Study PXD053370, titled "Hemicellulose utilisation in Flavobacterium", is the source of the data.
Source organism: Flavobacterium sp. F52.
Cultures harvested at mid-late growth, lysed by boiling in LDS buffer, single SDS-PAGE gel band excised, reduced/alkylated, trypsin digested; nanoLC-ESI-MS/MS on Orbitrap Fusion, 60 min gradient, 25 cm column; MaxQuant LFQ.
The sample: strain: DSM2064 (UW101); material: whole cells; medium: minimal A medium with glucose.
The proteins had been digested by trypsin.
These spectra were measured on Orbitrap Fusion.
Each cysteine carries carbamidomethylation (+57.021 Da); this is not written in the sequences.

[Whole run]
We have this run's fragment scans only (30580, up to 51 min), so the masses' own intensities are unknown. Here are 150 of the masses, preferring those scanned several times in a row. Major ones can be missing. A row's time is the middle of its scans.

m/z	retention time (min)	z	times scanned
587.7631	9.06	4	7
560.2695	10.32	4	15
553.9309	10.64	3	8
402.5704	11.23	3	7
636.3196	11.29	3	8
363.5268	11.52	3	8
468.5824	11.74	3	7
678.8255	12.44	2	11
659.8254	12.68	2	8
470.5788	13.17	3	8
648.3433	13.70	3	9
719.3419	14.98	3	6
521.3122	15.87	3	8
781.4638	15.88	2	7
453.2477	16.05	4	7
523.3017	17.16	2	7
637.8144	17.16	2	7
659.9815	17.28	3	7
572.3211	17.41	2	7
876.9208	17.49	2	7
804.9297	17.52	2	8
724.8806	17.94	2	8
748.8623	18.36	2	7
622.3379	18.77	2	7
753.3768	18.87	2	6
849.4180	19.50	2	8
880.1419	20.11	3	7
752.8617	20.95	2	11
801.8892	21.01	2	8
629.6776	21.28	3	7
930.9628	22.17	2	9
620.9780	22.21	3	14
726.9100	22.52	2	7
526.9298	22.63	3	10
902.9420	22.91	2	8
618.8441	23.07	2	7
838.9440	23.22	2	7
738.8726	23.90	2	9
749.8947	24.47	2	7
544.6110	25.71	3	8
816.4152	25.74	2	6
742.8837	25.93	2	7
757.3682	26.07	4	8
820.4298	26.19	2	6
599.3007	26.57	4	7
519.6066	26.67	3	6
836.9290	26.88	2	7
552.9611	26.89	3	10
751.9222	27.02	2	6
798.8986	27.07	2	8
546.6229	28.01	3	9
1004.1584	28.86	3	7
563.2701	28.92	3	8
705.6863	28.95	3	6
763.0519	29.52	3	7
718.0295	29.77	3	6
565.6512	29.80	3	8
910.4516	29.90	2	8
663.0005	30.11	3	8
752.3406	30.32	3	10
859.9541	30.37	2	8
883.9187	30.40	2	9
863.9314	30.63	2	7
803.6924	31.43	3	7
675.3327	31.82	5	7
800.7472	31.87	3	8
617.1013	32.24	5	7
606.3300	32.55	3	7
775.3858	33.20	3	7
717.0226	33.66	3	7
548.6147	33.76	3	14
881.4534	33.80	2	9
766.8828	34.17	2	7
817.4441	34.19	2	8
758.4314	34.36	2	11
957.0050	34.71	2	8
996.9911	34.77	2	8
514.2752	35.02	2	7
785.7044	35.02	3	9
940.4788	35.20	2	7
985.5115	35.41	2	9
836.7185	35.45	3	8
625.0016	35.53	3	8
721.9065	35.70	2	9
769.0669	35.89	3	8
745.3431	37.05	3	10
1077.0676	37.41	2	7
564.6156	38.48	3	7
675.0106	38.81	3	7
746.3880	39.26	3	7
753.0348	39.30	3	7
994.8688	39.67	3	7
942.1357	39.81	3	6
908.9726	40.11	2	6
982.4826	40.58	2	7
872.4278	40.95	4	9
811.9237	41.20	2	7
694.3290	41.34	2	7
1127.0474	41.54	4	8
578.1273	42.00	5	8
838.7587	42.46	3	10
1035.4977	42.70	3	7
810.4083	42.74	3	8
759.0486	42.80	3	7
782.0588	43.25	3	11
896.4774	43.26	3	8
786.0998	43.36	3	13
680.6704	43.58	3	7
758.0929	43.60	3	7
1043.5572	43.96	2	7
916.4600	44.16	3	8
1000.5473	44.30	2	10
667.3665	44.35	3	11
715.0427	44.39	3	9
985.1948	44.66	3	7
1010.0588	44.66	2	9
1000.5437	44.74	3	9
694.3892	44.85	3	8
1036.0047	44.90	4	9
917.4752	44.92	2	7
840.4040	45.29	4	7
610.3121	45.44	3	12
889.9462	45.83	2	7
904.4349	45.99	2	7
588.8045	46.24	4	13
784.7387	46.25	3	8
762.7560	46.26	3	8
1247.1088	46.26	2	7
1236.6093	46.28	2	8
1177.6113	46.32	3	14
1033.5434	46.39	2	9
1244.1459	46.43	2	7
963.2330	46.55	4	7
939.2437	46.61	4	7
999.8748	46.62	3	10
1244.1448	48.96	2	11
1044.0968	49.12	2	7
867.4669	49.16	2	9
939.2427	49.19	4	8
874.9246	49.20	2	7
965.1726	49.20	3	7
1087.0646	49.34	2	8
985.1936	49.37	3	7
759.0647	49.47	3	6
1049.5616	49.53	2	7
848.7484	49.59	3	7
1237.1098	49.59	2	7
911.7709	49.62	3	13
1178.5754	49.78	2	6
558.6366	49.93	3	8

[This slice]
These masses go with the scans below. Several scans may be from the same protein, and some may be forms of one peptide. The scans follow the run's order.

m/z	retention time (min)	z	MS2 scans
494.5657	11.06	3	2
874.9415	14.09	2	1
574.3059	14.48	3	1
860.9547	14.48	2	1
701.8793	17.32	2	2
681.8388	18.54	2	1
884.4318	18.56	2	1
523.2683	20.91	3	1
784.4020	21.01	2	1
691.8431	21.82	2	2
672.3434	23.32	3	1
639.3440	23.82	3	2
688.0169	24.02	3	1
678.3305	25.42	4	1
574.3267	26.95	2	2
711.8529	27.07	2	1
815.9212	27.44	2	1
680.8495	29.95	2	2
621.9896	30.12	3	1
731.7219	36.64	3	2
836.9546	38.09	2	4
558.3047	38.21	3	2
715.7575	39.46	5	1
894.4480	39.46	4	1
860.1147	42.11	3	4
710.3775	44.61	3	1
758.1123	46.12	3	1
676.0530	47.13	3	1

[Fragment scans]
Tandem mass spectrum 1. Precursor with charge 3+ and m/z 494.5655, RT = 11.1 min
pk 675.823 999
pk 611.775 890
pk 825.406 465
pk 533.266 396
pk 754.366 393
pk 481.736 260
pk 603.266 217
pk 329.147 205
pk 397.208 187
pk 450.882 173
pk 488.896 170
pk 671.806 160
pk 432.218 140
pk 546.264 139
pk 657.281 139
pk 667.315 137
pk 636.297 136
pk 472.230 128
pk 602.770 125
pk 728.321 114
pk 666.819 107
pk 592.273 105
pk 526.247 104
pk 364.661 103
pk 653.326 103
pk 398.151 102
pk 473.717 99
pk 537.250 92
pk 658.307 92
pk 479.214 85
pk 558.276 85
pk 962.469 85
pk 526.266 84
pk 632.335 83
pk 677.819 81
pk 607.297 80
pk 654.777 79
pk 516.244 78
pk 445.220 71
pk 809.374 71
Matched peaks: 329.147 -> b5²⁺ | 364.661 -> b6²⁺ | 397.208 -> y3 | 398.151 -> internal MEH | 450.882 -> y11³⁺ | 479.214 -> b8²⁺ | 481.736 -> y8²⁺ | 488.896 -> precursor-NH3³⁺ | 537.250 -> y9-H2O²⁺ | 546.264 -> y9²⁺ | 602.770 -> y10-H2O²⁺ | 603.266 -> y10-NH3²⁺ | 611.775 -> y10²⁺ | 636.297 -> y5-NH3 | 653.326 -> y5 | 657.281 -> b5 | 666.819 -> y11-H2O²⁺ | 667.315 -> y11-NH3²⁺ | 675.823 -> y11²⁺ | 728.321 -> b6 | 754.366 -> y6 | 825.406 -> y7 | 962.469 -> y8
Peptide candidates:
- MKMEHATQQYSK (0.99)

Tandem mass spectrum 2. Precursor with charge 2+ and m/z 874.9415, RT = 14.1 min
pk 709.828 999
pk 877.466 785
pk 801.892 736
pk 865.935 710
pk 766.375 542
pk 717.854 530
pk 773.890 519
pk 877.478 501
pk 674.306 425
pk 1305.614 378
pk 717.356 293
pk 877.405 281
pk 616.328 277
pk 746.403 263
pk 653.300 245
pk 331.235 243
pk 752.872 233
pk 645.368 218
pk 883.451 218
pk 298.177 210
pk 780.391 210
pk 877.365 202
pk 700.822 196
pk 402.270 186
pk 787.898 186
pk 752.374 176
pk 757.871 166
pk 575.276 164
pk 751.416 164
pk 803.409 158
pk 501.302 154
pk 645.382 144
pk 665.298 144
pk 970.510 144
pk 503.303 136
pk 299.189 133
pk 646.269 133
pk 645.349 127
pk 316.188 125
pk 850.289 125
Matched peaks: 298.177 -> b3-H2O | 316.188 -> b3 | 331.235 -> y3 | 402.270 -> y4 | 501.302 -> b5 | 616.328 -> b6 | 645.349 -> y6 | 653.300 -> y12²⁺ | 665.298 -> b12-H2O²⁺ | 674.306 -> b12²⁺ | 700.822 -> b13-H2O²⁺ | 709.828 -> b13²⁺ | 717.356 -> y13²⁺ | 746.403 -> y7 | 757.871 -> b14-NH3²⁺ | 766.375 -> b14²⁺ | 773.890 -> y14²⁺ | 801.892 -> b15²⁺ | 865.935 -> precursor-H2O²⁺ | 883.451 -> y8 | 970.510 -> y9 | 1305.614 -> y12
Peptide candidates:
- TTLKGDYSHTNEAIAK (0.99)

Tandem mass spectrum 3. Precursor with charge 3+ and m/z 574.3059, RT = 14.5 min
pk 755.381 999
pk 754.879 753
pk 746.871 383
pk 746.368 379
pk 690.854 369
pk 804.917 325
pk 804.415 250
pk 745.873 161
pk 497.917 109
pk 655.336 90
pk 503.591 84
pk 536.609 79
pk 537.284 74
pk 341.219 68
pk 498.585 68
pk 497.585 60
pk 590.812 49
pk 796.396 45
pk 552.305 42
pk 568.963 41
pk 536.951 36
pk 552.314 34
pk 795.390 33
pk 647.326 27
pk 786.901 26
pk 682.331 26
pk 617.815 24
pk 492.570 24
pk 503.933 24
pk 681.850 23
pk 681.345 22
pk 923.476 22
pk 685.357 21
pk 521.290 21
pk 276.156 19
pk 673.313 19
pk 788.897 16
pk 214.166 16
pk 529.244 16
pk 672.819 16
Matched peaks: 276.156 -> y2 | 341.219 -> b3 | 503.591 -> y12³⁺ | 552.305 -> y4 | 590.812 -> y9²⁺ | 655.336 -> y10²⁺ | 681.345 -> y5 | 681.850 -> y11-H2O²⁺ | 682.331 -> y11-NH3²⁺ | 690.854 -> y11²⁺ | 745.873 -> y12-H2O²⁺ | 746.368 -> y12-NH3²⁺ | 746.871 -> y12-NH3²⁺ iso1 | 754.879 -> y12²⁺ | 755.381 -> y12²⁺ iso1 | 795.390 -> y6 | 804.415 -> y13²⁺ | 804.917 -> y13²⁺ iso1 | 923.476 -> y7
Peptide candidates:
- LVQAEKEKNEYLEK (0.99)

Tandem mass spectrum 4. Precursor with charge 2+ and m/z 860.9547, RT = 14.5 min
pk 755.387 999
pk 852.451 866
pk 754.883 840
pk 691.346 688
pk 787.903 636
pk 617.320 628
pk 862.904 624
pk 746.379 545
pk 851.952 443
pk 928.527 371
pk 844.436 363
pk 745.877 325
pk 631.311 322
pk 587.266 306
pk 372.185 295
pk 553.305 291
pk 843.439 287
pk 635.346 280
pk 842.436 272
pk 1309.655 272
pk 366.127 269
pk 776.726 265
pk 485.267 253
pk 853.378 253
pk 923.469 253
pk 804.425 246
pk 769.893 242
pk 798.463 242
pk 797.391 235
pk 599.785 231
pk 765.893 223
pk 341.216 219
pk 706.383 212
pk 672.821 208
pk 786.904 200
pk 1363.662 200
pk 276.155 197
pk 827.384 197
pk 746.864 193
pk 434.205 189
The same neutral mass as scan 3, in a different charge state and at about the same time. Shared peaks include that scan's b3, y2, y7, y12²⁺ and y13²⁺.
Matched peaks: 276.155 -> y2 | 341.216 -> b3 | 372.185 -> internal EKN | 745.877 -> y12-H2O²⁺ | 746.379 -> y12-NH3²⁺ | 754.883 -> y12²⁺ | 755.387 -> y12²⁺ iso1 | 787.903 -> b13²⁺ | 804.425 -> y13²⁺ | 851.952 -> precursor-H2O²⁺ | 852.451 -> precursor-NH3²⁺ | 923.469 -> y7 | 1309.655 -> y10 | 1363.662 -> y11-NH3
Peptide candidates:
- LVQAEKEKNEYLEK (0.99)

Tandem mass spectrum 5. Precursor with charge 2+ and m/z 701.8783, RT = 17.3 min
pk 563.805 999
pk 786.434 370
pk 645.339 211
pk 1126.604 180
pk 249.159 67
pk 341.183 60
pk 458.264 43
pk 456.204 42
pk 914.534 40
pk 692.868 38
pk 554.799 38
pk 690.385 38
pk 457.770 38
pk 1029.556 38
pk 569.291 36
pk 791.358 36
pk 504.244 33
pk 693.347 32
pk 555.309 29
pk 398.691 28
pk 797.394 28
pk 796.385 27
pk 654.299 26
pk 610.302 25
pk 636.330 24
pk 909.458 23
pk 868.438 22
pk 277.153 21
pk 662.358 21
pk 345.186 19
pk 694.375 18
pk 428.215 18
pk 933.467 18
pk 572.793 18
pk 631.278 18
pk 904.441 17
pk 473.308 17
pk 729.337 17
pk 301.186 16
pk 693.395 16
Matched peaks: 249.159 -> a2 | 277.153 -> b2 | 341.183 -> internal PDK | 428.215 -> internal DKPS | 457.770 -> y9²⁺ | 473.308 -> y5 | 504.244 -> internal YPDK | 554.799 -> y11-H2O²⁺ | 563.805 -> y11²⁺ | 569.291 -> internal PSEAAI | 636.330 -> y12-H2O²⁺ | 645.339 -> y12²⁺ | 692.868 -> precursor-H2O²⁺ | 786.434 -> y8 | 914.534 -> y9 | 1029.556 -> y10 | 1126.604 -> y11
Peptide candidates:
- IYPDKPSEAAIAK (0.99)
Protein: Translation factor SUA5 (SAMN02927916_2089, A0ABY0LNM8, Flavobacterium anhuiense)

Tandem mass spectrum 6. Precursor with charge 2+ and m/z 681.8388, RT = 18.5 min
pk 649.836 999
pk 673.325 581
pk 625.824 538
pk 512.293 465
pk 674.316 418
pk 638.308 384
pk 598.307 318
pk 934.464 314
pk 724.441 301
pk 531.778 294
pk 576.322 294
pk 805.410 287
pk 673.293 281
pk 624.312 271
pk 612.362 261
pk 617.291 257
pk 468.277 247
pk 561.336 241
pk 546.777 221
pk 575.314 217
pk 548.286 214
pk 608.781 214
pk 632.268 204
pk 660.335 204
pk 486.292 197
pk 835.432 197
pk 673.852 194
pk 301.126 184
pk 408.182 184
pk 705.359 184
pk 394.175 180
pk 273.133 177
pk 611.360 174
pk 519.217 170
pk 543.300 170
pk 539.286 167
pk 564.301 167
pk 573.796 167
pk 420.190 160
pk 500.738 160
Matched peaks: 273.133 -> a2 | 301.126 -> b2 | 531.778 -> y9²⁺ | 575.314 -> y5 | 608.781 -> b10²⁺ | 649.836 -> precursor-CH4SO²⁺ | 673.325 -> precursor-NH3²⁺ | 805.410 -> y7 | 934.464 -> y8
Peptide candidates:
- NWKEETPALM[+15.9949]K (0.99)

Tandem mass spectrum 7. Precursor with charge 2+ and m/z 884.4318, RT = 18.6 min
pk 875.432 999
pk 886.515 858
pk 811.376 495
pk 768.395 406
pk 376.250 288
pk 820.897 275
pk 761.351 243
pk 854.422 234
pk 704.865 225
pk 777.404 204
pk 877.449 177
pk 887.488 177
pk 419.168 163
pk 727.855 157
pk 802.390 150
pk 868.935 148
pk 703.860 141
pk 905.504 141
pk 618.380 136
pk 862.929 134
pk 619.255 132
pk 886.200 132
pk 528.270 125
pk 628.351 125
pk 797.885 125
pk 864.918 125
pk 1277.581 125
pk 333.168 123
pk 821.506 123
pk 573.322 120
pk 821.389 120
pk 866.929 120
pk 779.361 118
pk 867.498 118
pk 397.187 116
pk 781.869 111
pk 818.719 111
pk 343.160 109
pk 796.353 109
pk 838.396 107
Matched peaks: 376.250 -> y3 | 703.860 -> y12²⁺ | 768.395 -> y13²⁺ | 802.390 -> b14-H2O²⁺ | 811.376 -> b14²⁺ | 875.432 -> precursor-H2O²⁺ | 1277.581 -> b11
Peptide candidates:
- MTEGMIIRDETDKTK (0.90)

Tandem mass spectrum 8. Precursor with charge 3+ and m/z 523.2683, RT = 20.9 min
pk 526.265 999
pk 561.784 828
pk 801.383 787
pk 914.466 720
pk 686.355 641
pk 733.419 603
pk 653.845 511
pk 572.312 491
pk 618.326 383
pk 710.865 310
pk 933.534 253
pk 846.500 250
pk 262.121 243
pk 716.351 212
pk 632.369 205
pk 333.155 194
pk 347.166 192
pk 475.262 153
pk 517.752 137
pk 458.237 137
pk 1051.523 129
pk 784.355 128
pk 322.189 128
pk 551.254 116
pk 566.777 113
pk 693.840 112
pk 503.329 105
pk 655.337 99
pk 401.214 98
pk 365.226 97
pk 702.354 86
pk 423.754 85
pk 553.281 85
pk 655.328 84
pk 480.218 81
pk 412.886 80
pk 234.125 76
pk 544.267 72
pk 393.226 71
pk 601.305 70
Matched peaks: 234.125 -> a2 | 262.121 -> b2 | 322.189 -> internal LAH | 333.155 -> b3 | 347.166 -> y3 | 393.226 -> internal ALAH | 458.237 -> y4-NH3 | 475.262 -> y4 | 480.218 -> internal HLDN | 517.752 -> y9-NH3²⁺ | 526.265 -> y9²⁺ | 561.784 -> y10²⁺ | 572.312 -> y5 | 618.326 -> y11²⁺ | 653.845 -> y12²⁺ | 686.355 -> y6 | 702.354 -> y13-NH3²⁺ | 710.865 -> y13²⁺ | 784.355 -> y7-NH3 | 801.383 -> y7 | 914.466 -> y8 | 1051.523 -> y9
Peptide candidates:
- FNALAHLDNPKGDR (0.99)

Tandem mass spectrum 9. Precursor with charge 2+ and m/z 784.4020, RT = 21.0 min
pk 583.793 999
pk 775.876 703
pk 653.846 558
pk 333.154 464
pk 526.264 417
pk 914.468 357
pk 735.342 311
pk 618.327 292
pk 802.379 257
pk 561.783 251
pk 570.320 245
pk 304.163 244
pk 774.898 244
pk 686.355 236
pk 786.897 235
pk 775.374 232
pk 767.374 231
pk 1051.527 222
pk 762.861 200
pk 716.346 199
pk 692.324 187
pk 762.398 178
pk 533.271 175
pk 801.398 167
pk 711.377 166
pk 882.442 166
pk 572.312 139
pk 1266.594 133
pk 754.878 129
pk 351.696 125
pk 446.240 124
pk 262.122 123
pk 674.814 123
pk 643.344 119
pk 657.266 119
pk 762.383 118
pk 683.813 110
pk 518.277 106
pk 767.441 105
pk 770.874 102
Same neutral mass as scan 8, at another charge and at about the same time. Recurring here: that scan's y5, y6, y8, y9, y9²⁺, y10²⁺, y11²⁺ and y12²⁺.
Matched peaks: 262.122 -> b2 | 333.154 -> b3 | 446.240 -> b4 | 526.264 -> y9²⁺ | 561.783 -> y10²⁺ | 572.312 -> y5 | 618.327 -> y11²⁺ | 653.846 -> y12²⁺ | 686.355 -> y6 | 882.442 -> b8 | 914.468 -> y8 | 1051.527 -> y9
Peptide candidates:
- FNALAHLDNPKGDR (0.99)

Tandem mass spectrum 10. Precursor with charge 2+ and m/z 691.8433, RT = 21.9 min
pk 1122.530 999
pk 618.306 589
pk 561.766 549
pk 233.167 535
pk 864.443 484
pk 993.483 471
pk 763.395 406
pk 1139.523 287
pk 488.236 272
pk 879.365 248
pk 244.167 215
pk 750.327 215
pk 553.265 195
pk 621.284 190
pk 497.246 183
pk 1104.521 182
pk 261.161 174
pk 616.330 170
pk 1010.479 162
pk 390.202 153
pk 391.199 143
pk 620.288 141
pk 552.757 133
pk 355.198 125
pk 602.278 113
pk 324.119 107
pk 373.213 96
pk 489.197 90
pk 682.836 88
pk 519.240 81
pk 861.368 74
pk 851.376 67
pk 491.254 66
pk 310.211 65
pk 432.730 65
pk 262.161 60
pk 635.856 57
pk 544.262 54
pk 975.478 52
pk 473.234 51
Matched peaks: 233.167 -> a2 | 244.167 -> y2 | 261.161 -> b2 | 355.198 -> y3-H2O | 373.213 -> y3 | 390.202 -> b3 | 391.199 -> internal FKD | 432.730 -> y7²⁺ | 488.236 -> y4 | 497.246 -> y8²⁺ | 519.240 -> b4 | 552.757 -> y9-H2O²⁺ | 553.265 -> y9-NH3²⁺ | 561.766 -> y9²⁺ | 602.278 -> b5-H2O | 616.330 -> y5 | 618.306 -> y10²⁺ | 620.288 -> b5 | 682.836 -> precursor-H2O²⁺ | 763.395 -> y6 | 864.443 -> y7 | 975.478 -> y8-H2O | 993.483 -> y8 | 1010.479 -> b8 | 1104.521 -> y9-H2O | 1122.530 -> y9 | 1139.523 -> b9
Peptide candidates:
- FIEETFKDEPK (0.99)
Protein: Phosphopantetheine adenylyltransferase (coaD, A0AAC9GG75, Flavobacterium anhuiense)

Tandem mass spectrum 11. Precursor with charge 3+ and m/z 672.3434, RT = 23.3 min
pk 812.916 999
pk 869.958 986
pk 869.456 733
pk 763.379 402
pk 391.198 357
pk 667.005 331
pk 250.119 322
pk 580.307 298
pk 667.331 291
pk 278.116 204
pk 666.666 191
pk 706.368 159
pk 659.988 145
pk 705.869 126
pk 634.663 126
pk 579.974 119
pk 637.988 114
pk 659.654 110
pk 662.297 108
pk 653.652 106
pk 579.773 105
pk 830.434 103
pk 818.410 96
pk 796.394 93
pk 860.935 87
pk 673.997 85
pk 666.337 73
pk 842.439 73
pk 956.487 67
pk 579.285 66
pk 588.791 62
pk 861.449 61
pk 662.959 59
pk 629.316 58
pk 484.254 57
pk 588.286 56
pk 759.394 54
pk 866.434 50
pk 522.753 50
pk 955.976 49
Matched peaks: 250.119 -> a2 | 278.116 -> b2 | 391.198 -> b3 | 484.254 -> y8²⁺ | 579.974 -> y15³⁺ | 666.337 -> precursor-H2O³⁺ | 666.666 -> precursor-NH3³⁺ | 667.005 -> precursor-NH3³⁺ iso1 | 705.869 -> y12²⁺ | 706.368 -> y12²⁺ iso1 | 759.394 -> y6 | 763.379 -> y13²⁺ | 812.916 -> y14²⁺ | 830.434 -> y7 | 860.935 -> y15-NH3²⁺ | 869.456 -> y15²⁺ | 869.958 -> y15²⁺ iso1
Peptide candidates:
- NYIVDSDKIHAQIQENK (0.90)
Protein: Membrane protein insertase YidC (yidC, A0ABY0LIV7, Flavobacterium anhuiense)

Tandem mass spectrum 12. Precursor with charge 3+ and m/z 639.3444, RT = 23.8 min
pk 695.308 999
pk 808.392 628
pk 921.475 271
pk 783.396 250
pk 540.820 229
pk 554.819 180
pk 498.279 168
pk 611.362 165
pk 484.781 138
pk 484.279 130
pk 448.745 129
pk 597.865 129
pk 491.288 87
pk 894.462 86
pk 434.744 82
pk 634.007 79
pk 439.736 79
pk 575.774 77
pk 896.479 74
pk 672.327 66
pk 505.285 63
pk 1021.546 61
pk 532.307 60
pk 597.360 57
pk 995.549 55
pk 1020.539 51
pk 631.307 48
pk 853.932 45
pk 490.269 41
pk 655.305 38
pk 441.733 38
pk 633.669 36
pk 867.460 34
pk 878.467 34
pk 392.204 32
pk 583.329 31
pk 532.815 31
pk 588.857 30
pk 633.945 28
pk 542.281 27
Matched peaks: 392.204 -> b7²⁺ | 439.736 -> b8-H2O²⁺ | 448.745 -> b8²⁺ | 498.279 -> b9²⁺ | 554.819 -> b10²⁺ | 611.362 -> b11²⁺ | 633.669 -> precursor-NH3³⁺ | 634.007 -> precursor-NH3³⁺ iso1 | 655.305 -> b6 | 695.308 -> y6 | 783.396 -> b7 | 808.392 -> y7 | 878.467 -> b8-H2O | 894.462 -> y16²⁺ | 896.479 -> b8 | 921.475 -> y8 | 995.549 -> b9 | 1020.539 -> y9 | 1021.546 -> y9 iso1
Peptide candidates:
- KPQEGDKIVILGGENYR (0.90)

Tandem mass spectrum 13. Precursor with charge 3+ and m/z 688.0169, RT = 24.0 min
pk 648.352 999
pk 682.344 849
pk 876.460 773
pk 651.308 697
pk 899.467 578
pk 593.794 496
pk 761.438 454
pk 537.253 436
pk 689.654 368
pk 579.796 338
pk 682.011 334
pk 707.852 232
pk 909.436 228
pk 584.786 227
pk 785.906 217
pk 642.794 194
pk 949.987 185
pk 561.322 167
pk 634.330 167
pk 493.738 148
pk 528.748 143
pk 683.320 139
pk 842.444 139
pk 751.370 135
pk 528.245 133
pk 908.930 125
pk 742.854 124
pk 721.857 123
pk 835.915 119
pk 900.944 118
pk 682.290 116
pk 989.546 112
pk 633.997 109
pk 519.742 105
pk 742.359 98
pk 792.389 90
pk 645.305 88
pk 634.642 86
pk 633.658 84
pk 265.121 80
Matched peaks: 265.121 -> b2 | 493.738 -> b8²⁺ | 528.245 -> b9-H2O²⁺ | 528.748 -> b9-NH3²⁺ | 537.253 -> b9²⁺ | 561.322 -> y5 | 584.786 -> b10-H2O²⁺ | 593.794 -> b10²⁺ | 642.794 -> b11-NH3²⁺ | 648.352 -> y6 | 651.308 -> b11²⁺ | 682.011 -> precursor-H2O³⁺ | 682.344 -> precursor-NH3³⁺ | 707.852 -> b12²⁺ | 721.857 -> y13²⁺ | 742.359 -> b13-H2O²⁺ | 742.854 -> b13-NH3²⁺ | 751.370 -> b13²⁺ | 761.438 -> y7 | 785.906 -> y14²⁺ | 792.389 -> b14-NH3²⁺ | 835.915 -> b15-NH3²⁺ | 842.444 -> y15²⁺ | 876.460 -> y8 | 899.467 -> y16²⁺ | 908.930 -> b16²⁺ | 909.436 -> b16²⁺ iso1 | 949.987 -> y17²⁺ | 989.546 -> y9
Peptide candidates:
- YTNIKHDNSLDISVSEVK (0.99)

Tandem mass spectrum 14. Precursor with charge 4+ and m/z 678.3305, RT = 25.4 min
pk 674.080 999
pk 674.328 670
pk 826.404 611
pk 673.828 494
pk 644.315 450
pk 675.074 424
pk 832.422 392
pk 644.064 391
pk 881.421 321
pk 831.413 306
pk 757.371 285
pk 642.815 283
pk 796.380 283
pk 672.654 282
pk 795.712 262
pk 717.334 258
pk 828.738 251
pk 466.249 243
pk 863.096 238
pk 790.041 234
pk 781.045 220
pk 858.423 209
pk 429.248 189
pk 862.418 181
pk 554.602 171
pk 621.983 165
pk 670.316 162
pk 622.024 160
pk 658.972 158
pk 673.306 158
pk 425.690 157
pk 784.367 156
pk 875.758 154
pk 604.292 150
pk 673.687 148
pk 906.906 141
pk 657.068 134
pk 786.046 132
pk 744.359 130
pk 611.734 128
Matched peaks: 425.690 -> b7²⁺ | 466.249 -> y7²⁺ | 644.064 -> y21⁴⁺ | 644.315 -> y21⁴⁺ iso1 | 673.828 -> precursor-H2O⁴⁺ | 674.080 -> precursor-NH3⁴⁺ | 674.328 -> precursor-NH3⁴⁺ iso1 | 717.334 -> y11²⁺ | 832.422 -> y6 | 858.423 -> y21³⁺ | 881.421 -> b15-H2O²⁺
Peptide candidates:
- HPHIYSDTVVKDEEEVKQNWEK (0.60)
- something unlisted (0.40)

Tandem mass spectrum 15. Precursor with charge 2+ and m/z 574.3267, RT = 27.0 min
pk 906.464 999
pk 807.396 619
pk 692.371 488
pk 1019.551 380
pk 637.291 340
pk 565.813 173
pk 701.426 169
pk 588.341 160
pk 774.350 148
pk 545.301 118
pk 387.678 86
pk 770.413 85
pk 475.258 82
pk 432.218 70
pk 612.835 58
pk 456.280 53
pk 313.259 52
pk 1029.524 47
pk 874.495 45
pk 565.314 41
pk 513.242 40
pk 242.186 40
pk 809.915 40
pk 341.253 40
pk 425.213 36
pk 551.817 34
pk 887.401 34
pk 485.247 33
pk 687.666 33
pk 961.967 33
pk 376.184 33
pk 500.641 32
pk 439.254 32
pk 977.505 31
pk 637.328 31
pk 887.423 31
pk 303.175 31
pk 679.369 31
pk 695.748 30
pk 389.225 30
Matched peaks: 242.186 -> b2 | 313.259 -> a3 | 341.253 -> b3 | 376.184 -> internal DFI | 432.218 -> y3 | 439.254 -> b4-NH3 | 456.280 -> b4 | 545.301 -> y4 | 565.314 -> precursor-H2O²⁺ | 565.813 -> precursor-NH3²⁺ | 692.371 -> y5 | 807.396 -> y6 | 906.464 -> y7 | 1019.551 -> y8
Peptide candidates:
- KLVDFIQER (0.99)
Protein: Sigma 54 modulation protein/ribosomal protein S30EA (yvyD, A0A1G5KGU1, Flavobacterium anhuiense)

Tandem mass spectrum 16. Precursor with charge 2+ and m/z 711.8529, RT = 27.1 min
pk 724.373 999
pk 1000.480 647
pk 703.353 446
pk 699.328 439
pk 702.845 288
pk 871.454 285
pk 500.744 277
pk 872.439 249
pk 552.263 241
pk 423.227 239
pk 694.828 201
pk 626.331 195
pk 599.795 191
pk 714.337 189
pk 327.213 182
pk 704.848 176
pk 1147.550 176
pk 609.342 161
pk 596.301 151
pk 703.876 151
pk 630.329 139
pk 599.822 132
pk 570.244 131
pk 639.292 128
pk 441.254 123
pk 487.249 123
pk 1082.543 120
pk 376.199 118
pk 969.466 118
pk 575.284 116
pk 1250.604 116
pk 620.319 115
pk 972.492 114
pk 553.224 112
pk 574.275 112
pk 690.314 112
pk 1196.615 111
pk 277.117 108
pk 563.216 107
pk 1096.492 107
Matched peaks: 277.117 -> internal FE | 327.213 -> b3 | 423.227 -> y3 | 441.254 -> b4 | 500.744 -> b9²⁺ | 552.263 -> y4 | 553.224 -> internal FEFE | 574.275 -> b10²⁺ | 609.342 -> b6 | 699.328 -> y5 | 702.845 -> precursor-H2O²⁺ | 703.353 -> precursor-H2O²⁺ iso1 | 724.373 -> b7 | 972.492 -> a9 | 1000.480 -> b9 | 1096.492 -> y9 | 1147.550 -> b10
Peptide candidates:
- GLRNPADFEFEK (0.99)
Protein: Phosphopantetheine adenylyltransferase (coaD, A0AAC9GG75, Flavobacterium anhuiense)

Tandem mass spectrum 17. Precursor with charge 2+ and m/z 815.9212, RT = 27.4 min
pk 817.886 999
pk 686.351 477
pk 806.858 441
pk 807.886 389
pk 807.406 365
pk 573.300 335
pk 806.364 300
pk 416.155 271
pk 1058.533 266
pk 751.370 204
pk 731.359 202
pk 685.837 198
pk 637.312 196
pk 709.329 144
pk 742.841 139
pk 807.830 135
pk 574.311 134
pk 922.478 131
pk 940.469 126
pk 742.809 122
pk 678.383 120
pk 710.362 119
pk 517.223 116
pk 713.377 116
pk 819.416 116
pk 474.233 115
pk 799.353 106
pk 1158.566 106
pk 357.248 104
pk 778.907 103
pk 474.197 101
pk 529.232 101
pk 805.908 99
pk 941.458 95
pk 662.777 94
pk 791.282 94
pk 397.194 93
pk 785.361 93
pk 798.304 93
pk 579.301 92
Matched peaks: 474.233 -> b4 | 573.300 -> b5 | 579.301 -> y10²⁺ | 686.351 -> y12²⁺ | 710.362 -> b6 | 751.370 -> y6 | 807.406 -> precursor-NH3²⁺ | 1058.533 -> y9
Peptide candidates:
- MKVDVHAVNFTVDR (0.90)
Protein: Sigma 54 modulation protein/ribosomal protein S30EA (yvyD, A0A1G5KGU1, Flavobacterium anhuiense)

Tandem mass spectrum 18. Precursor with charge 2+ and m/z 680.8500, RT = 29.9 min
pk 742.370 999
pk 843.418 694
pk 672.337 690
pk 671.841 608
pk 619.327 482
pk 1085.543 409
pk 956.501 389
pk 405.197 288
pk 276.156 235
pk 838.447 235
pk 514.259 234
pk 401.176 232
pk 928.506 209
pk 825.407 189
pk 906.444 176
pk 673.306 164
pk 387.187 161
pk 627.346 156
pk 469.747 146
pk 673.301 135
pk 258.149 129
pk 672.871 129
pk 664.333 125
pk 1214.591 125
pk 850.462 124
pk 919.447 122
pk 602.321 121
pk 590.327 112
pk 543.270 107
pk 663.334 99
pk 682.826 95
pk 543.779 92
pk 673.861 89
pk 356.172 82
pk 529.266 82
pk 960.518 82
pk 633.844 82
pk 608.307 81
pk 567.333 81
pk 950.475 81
Matched peaks: 276.156 -> y2 | 387.187 -> y3-H2O | 401.176 -> b3 | 405.197 -> y3 | 469.747 -> b8-H2O²⁺ | 514.259 -> b4 | 529.266 -> y9-H2O²⁺ | 543.270 -> b9²⁺ | 619.327 -> y5 | 627.346 -> b5 | 671.841 -> precursor-H2O²⁺ | 672.337 -> precursor-NH3²⁺ | 742.370 -> b6 | 825.407 -> b7-H2O | 843.418 -> b7 | 928.506 -> a8 | 956.501 -> b8 | 960.518 -> y8 | 1085.543 -> b9 | 1214.591 -> b10
Peptide candidates:
- REDILDTLEEK (0.99)
Protein: Amidinotransferase (SAMN02927916_3602, A0ABY0M042, Flavobacterium anhuiense)

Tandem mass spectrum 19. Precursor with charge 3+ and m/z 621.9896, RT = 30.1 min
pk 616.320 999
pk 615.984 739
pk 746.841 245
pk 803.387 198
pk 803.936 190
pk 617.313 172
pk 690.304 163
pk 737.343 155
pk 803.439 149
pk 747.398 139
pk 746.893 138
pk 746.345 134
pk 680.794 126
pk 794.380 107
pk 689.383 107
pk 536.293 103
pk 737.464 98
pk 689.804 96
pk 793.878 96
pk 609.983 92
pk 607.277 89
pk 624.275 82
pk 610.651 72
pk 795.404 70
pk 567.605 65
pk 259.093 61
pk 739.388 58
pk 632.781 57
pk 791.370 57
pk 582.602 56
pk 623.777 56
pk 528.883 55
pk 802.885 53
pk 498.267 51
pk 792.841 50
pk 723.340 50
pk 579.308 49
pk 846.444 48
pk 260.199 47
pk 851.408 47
Matched peaks: 259.093 -> b2 | 260.199 -> y2 | 498.267 -> y12³⁺ | 615.984 -> precursor-H2O³⁺ | 616.320 -> precursor-NH3³⁺ | 623.777 -> b10-H2O²⁺ | 624.275 -> b10-H2O²⁺ iso1 | 632.781 -> b10²⁺ | 680.794 -> b11-H2O²⁺ | 689.383 -> y11²⁺ | 689.804 -> b11²⁺ | 737.343 -> b12-H2O²⁺ | 737.464 -> y6 | 746.345 -> b12²⁺ | 746.893 -> y12²⁺ | 747.398 -> y12²⁺ iso1 | 793.878 -> b13-H2O²⁺ | 794.380 -> b13-NH3²⁺ | 802.885 -> b13²⁺ | 803.439 -> y13²⁺ | 803.936 -> y13²⁺ iso1
Peptide candidates:
- EEIDHFEQVHNIIIK (0.99)

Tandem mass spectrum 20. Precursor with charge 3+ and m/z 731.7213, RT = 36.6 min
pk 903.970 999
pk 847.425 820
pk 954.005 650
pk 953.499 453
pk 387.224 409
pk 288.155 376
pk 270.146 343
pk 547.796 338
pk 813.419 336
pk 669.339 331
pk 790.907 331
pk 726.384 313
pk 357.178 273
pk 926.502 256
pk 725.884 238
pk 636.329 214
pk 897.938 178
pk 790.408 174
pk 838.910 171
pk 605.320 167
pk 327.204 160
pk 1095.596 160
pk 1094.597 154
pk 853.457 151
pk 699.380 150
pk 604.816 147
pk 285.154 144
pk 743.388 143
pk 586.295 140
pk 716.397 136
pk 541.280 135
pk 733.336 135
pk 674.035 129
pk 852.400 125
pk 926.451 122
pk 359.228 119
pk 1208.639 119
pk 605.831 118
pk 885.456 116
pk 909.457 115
Matched peaks: 270.146 -> b3-H2O | 288.155 -> b3 | 327.204 -> internal VLN | 357.178 -> internal LNE | 359.228 -> a4 | 387.224 -> b4 | 547.796 -> y10²⁺ | 586.295 -> y5 | 604.816 -> y11²⁺ | 605.320 -> y11²⁺ iso1 | 669.339 -> y12²⁺ | 699.380 -> y6 | 725.884 -> y13²⁺ | 726.384 -> y13²⁺ iso1 | 743.388 -> b7 | 790.408 -> y14²⁺ | 790.907 -> y14²⁺ iso1 | 813.419 -> y7 | 838.910 -> y15-NH3²⁺ | 847.425 -> y15²⁺ | 903.970 -> y16²⁺ | 926.502 -> y8 | 953.499 -> y17²⁺ | 954.005 -> y17²⁺ iso1 | 1094.597 -> y10 | 1095.596 -> y10 iso1 | 1208.639 -> y11
Peptide candidates:
- SSIVLNEIENPALNINSTHK (0.99)

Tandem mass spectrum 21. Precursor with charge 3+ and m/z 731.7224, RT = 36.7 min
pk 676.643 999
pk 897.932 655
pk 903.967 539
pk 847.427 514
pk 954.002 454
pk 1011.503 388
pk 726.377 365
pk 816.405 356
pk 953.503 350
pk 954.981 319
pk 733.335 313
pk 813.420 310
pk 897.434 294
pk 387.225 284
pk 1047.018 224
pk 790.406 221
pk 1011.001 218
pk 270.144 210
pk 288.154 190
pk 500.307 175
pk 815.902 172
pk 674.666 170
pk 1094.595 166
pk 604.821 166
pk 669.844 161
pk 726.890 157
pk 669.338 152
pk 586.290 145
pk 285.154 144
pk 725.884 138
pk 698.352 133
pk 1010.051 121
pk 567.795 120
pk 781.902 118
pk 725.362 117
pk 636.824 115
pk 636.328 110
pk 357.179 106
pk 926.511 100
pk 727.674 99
The same precursor as scan 20 and at about the same time. The peaks in common include that scan's y10, y11²⁺, y12²⁺, y13²⁺, y14²⁺, y15²⁺, y16²⁺ and y17²⁺.
Matched peaks: 270.144 -> b3-H2O | 288.154 -> b3 | 357.179 -> internal LNE | 387.225 -> b4 | 500.307 -> b5 | 586.290 -> y5 | 604.821 -> y11²⁺ | 669.338 -> y12²⁺ | 669.844 -> y12²⁺ iso1 | 725.884 -> y13²⁺ | 790.406 -> y14²⁺ | 813.420 -> y7 | 847.427 -> y15²⁺ | 903.967 -> y16²⁺ | 926.511 -> y8 | 953.503 -> y17²⁺ | 954.002 -> y17²⁺ iso1 | 1010.051 -> y18²⁺ | 1094.595 -> y10
Peptide candidates:
- SSIVLNEIENPALNINSTHK (0.99)

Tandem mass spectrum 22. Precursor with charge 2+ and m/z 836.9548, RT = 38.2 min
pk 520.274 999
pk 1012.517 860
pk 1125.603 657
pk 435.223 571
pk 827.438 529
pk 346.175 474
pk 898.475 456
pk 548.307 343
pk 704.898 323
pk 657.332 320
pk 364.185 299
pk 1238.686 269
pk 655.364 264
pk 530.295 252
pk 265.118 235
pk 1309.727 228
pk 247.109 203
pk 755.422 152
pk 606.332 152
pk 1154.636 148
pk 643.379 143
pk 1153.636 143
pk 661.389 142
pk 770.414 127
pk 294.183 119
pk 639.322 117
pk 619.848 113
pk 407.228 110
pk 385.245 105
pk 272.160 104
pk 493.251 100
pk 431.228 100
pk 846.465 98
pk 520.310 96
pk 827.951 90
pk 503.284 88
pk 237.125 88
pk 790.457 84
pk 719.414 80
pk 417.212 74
Matched peaks: 237.125 -> a2 | 247.109 -> b2-H2O | 265.118 -> b2 | 272.160 -> internal TVA | 294.183 -> y2 | 346.175 -> b3-H2O | 364.185 -> b3 | 385.245 -> internal TVAL | 407.228 -> a4 | 417.212 -> b4-H2O | 435.223 -> b4 | 520.274 -> y4 | 520.310 -> a5 | 530.295 -> b5-H2O | 548.307 -> b5 | 619.848 -> y11²⁺ | 639.322 -> y5-H2O | 643.379 -> b6-H2O | 655.364 -> y12²⁺ | 657.332 -> y5 | 661.389 -> b6 | 704.898 -> y13²⁺ | 755.422 -> y14²⁺ | 770.414 -> y6 | 827.438 -> y7 | 827.951 -> precursor-H2O²⁺ | 846.465 -> b8 | 898.475 -> y8 | 1012.517 -> y9 | 1125.603 -> y10 | 1153.636 -> b11 | 1154.636 -> b11 iso1 | 1238.686 -> y11 | 1309.727 -> y12
Peptide candidates:
- YTVALLNAGLHPEFK (0.99)

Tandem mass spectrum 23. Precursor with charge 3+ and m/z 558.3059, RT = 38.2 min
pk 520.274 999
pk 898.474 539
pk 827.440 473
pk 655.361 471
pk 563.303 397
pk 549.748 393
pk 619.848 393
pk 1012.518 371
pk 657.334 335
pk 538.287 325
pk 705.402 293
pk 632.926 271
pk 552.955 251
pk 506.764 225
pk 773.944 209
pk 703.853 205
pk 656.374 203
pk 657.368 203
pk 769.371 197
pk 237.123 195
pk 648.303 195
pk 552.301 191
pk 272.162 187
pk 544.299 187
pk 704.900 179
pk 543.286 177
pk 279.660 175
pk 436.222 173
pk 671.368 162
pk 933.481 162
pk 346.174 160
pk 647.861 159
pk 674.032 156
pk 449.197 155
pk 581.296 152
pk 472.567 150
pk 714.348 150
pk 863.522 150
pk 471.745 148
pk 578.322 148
The same neutral mass as scan 22, in a different charge state and at about the same time. The peaks in common include that scan's y4, y5, y7, y8, y9, y11²⁺, y12²⁺ and y13²⁺.
Matched peaks: 237.123 -> a2 | 272.162 -> internal TVA | 346.174 -> b3-H2O | 506.764 -> y9²⁺ | 520.274 -> y4 | 552.301 -> precursor-H2O³⁺ | 563.303 -> y10²⁺ | 619.848 -> y11²⁺ | 655.361 -> y12²⁺ | 657.334 -> y5 | 704.900 -> y13²⁺ | 705.402 -> y13²⁺ iso1 | 827.440 -> y7 | 898.474 -> y8 | 1012.518 -> y9
Peptide candidates:
- YTVALLNAGLHPEFK (0.99)

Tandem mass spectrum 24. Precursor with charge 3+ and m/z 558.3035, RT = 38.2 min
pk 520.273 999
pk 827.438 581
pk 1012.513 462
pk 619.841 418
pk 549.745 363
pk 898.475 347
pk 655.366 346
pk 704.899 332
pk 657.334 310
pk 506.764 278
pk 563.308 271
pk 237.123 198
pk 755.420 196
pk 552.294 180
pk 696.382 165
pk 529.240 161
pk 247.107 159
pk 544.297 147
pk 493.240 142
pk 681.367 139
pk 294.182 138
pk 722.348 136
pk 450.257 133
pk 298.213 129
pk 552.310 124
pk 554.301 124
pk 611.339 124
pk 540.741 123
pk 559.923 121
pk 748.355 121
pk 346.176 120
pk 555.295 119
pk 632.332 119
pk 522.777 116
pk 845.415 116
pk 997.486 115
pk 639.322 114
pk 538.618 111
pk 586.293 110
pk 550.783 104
Same neutral mass as scan 22, in a different charge state and at about the same time. The peaks in common include that scan's y5, y7, y8, y9, y11²⁺, y12²⁺, y13²⁺ and y14²⁺.
Matched peaks: 237.123 -> a2 | 247.107 -> b2-H2O | 294.182 -> y2 | 298.213 -> internal ALL | 346.176 -> b3-H2O | 506.764 -> y9²⁺ | 520.273 -> y4 | 552.310 -> precursor-H2O³⁺ | 554.301 -> y10-H2O²⁺ | 563.308 -> y10²⁺ | 611.339 -> y11-NH3²⁺ | 619.841 -> y11²⁺ | 639.322 -> y5-H2O | 655.366 -> y12²⁺ | 657.334 -> y5 | 681.367 -> b13-H2O²⁺ | 696.382 -> y13-NH3²⁺ | 704.899 -> y13²⁺ | 755.420 -> y14²⁺ | 827.438 -> y7 | 898.475 -> y8 | 1012.513 -> y9
Peptide candidates:
- YTVALLNAGLHPEFK (0.99)

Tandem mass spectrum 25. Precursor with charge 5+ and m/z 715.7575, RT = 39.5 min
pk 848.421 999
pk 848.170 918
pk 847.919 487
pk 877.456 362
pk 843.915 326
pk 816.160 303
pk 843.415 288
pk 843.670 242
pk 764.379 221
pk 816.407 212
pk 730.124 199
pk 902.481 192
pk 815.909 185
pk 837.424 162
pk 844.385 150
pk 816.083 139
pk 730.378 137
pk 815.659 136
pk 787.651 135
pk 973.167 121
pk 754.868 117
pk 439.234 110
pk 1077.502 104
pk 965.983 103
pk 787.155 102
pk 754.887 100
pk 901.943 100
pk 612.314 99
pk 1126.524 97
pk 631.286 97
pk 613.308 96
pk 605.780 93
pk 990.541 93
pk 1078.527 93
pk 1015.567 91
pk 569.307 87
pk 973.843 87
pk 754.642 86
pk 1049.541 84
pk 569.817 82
Matched peaks: 439.234 -> y8²⁺ | 569.307 -> y10²⁺ | 764.379 -> y7 | 816.083 -> y22³⁺ | 837.424 -> y15²⁺ | 877.456 -> y8 | 901.943 -> y16²⁺ | 965.983 -> y17²⁺ | 990.541 -> y9 | 1077.502 -> b19²⁺
Peptide candidates:
- SVEDEVTNRVPASFLQEHDNAVFILDKEASSK (0.90)

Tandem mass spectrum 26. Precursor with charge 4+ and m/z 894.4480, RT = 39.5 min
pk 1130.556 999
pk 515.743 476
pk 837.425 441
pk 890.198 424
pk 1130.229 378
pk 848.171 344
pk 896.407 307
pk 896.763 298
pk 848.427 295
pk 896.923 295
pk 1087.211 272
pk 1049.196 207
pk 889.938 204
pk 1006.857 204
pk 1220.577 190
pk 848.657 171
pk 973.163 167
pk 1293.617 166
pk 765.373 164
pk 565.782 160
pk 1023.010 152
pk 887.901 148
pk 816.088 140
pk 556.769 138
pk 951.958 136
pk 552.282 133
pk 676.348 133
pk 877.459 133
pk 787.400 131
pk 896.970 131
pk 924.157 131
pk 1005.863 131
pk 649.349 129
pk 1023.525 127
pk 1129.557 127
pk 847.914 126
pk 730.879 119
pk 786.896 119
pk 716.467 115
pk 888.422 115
Same neutral mass as scan 25, in a different charge state and at about the same time. Recurring here: that scan's y8, y15²⁺ and y22³⁺.
Matched peaks: 515.743 -> b9²⁺ | 556.769 -> b10-NH3²⁺ | 649.349 -> y6 | 816.088 -> y22³⁺ | 837.425 -> y15²⁺ | 877.459 -> y8 | 889.938 -> precursor-H2O⁴⁺ | 890.198 -> precursor-NH3⁴⁺ | 1005.863 -> y27³⁺ | 1087.211 -> y29³⁺ | 1129.557 -> b10 | 1130.229 -> y30³⁺ | 1130.556 -> y20-H2O²⁺
Peptide candidates:
- SVEDEVTNRVPASFLQEHDNAVFILDKEASSK (0.90)

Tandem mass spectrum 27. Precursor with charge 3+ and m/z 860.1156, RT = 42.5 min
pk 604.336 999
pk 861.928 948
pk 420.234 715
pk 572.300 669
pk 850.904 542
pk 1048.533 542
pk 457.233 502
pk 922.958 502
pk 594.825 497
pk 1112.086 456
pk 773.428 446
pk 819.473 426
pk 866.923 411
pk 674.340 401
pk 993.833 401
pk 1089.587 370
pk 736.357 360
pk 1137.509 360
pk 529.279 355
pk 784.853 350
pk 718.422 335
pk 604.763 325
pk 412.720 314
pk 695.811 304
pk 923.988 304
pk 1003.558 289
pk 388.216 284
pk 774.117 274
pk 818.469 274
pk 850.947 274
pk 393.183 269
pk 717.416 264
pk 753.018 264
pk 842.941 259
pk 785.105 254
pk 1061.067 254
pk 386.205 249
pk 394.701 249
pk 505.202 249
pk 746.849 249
Matched peaks: no ion series assigned
Peptide candidates: unassigned

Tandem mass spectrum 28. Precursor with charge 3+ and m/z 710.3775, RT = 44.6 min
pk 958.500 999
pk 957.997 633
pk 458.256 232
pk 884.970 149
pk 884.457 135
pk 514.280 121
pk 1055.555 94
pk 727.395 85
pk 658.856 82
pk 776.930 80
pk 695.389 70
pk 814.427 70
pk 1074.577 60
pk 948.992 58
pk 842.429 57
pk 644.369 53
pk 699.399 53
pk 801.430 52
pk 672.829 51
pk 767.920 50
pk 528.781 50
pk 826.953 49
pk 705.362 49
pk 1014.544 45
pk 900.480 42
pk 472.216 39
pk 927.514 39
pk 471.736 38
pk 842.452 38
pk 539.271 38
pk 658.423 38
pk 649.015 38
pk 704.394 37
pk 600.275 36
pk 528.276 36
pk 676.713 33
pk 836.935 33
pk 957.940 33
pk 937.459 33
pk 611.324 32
Matched peaks: 458.256 -> y4 | 471.736 -> b8²⁺ | 528.276 -> b9²⁺ | 528.781 -> y9-H2O²⁺ | 699.399 -> y6 | 767.920 -> y13-NH3²⁺ | 814.427 -> y7 | 826.953 -> y14²⁺ | 884.457 -> y15²⁺ | 884.970 -> b15²⁺ | 927.514 -> y8 | 948.992 -> y16-H2O²⁺ | 957.997 -> y16²⁺ | 958.500 -> y16²⁺ iso1 | 1014.544 -> y17²⁺ | 1055.555 -> b9 | 1074.577 -> y9
Peptide candidates:
- TLFDTVHQIFLDQIPVDK (0.99)

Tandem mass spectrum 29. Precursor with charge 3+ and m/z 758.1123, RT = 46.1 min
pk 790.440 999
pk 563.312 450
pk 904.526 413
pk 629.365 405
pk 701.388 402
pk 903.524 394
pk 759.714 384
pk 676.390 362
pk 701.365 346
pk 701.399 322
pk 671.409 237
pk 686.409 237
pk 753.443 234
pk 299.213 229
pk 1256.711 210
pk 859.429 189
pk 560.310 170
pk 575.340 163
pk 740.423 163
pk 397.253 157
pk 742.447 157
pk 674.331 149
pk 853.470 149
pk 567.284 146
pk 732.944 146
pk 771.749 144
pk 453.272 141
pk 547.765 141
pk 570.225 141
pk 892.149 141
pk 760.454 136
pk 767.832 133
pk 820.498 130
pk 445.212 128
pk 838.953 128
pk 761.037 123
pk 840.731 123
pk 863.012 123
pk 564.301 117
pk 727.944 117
Matched peaks: no ion series assigned
Peptide candidates: unidentified

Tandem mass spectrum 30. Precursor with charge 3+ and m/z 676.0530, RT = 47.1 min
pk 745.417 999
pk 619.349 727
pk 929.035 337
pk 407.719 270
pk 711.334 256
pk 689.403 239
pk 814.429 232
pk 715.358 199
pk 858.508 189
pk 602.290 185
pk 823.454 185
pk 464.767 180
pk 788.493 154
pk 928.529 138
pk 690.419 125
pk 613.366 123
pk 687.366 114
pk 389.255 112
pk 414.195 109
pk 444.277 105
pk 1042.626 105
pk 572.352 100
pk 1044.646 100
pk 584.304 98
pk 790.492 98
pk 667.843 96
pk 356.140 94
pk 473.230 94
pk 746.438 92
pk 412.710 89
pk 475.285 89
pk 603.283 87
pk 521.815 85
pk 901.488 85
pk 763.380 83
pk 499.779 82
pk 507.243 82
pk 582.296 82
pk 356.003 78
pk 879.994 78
Matched peaks: 414.195 -> internal VNAE | 475.285 -> y4 | 521.815 -> y10²⁺ | 619.349 -> y17³⁺ | 715.358 -> internal PLFDEI | 745.417 -> y7 | 823.454 -> y15²⁺ | 858.508 -> y8 | 879.994 -> y16²⁺ | 928.529 -> y17²⁺ | 1042.626 -> y10
Peptide candidates:
- GIPLFDEIVIAIGVNAEKK (0.90)
Protein: Phosphopantetheine adenylyltransferase (coaD, A0AAC9GG75, Flavobacterium anhuiense)

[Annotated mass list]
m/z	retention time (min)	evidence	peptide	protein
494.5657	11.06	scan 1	MKMEHATQQYSK	-
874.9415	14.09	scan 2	TTLKGDYSHTNEAIAK	-
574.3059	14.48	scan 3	LVQAEKEKNEYLEK	-
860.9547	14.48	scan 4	LVQAEKEKNEYLEK	-
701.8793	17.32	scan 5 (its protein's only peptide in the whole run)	IYPDKPSEAAIAK	Translation factor SUA5 (A0ABY0LNM8) (rests on one peptide)
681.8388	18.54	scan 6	NWKEETPALM[+15.9949]K	-
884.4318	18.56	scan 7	MTEGMIIRDETDKTK	-
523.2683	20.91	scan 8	FNALAHLDNPKGDR	-
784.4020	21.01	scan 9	FNALAHLDNPKGDR	-
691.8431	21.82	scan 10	FIEETFKDEPK	coaD
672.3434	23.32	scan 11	NYIVDSDKIHAQIQENK	yidC
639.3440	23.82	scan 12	KPQEGDKIVILGGENYR	-
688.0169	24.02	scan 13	YTNIKHDNSLDISVSEVK	-
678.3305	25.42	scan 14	HPHIYSDTVVKDEEEVKQNWEK (uncertain)	-
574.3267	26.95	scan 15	KLVDFIQER	yvyD
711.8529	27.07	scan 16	GLRNPADFEFEK	coaD
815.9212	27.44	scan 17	MKVDVHAVNFTVDR	yvyD
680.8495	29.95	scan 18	REDILDTLEEK	Amidinotransferase (A0ABY0M042)
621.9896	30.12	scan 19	EEIDHFEQVHNIIIK	-
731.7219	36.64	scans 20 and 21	SSIVLNEIENPALNINSTHK	-
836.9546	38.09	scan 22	YTVALLNAGLHPEFK	-
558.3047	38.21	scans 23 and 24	YTVALLNAGLHPEFK	-
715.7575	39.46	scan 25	SVEDEVTNRVPASFLQEHDNAVFILDKEASSK	-
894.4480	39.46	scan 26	SVEDEVTNRVPASFLQEHDNAVFILDKEASSK	-
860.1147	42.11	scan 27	not assigned	-
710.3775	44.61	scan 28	TLFDTVHQIFLDQIPVDK	-
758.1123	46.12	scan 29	not assigned	-
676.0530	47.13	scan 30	GIPLFDEIVIAIGVNAEKK	coaD

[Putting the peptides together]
- Scans 10, 16 and 30: 3 peptides of Phosphopantetheine adenylyltransferase (coaD, A0AAC9GG75, Flavobacterium anhuiense). These scans cover residues 24-42, 53-63 and 88-99 of its 152 residues.
- Scans 15 and 17: 2 peptides of Sigma 54 modulation protein/ribosomal protein S30EA (yvyD, A0A1G5KGU1, Flavobacterium anhuiense). These scans cover residues 1-23 of its 100 residues.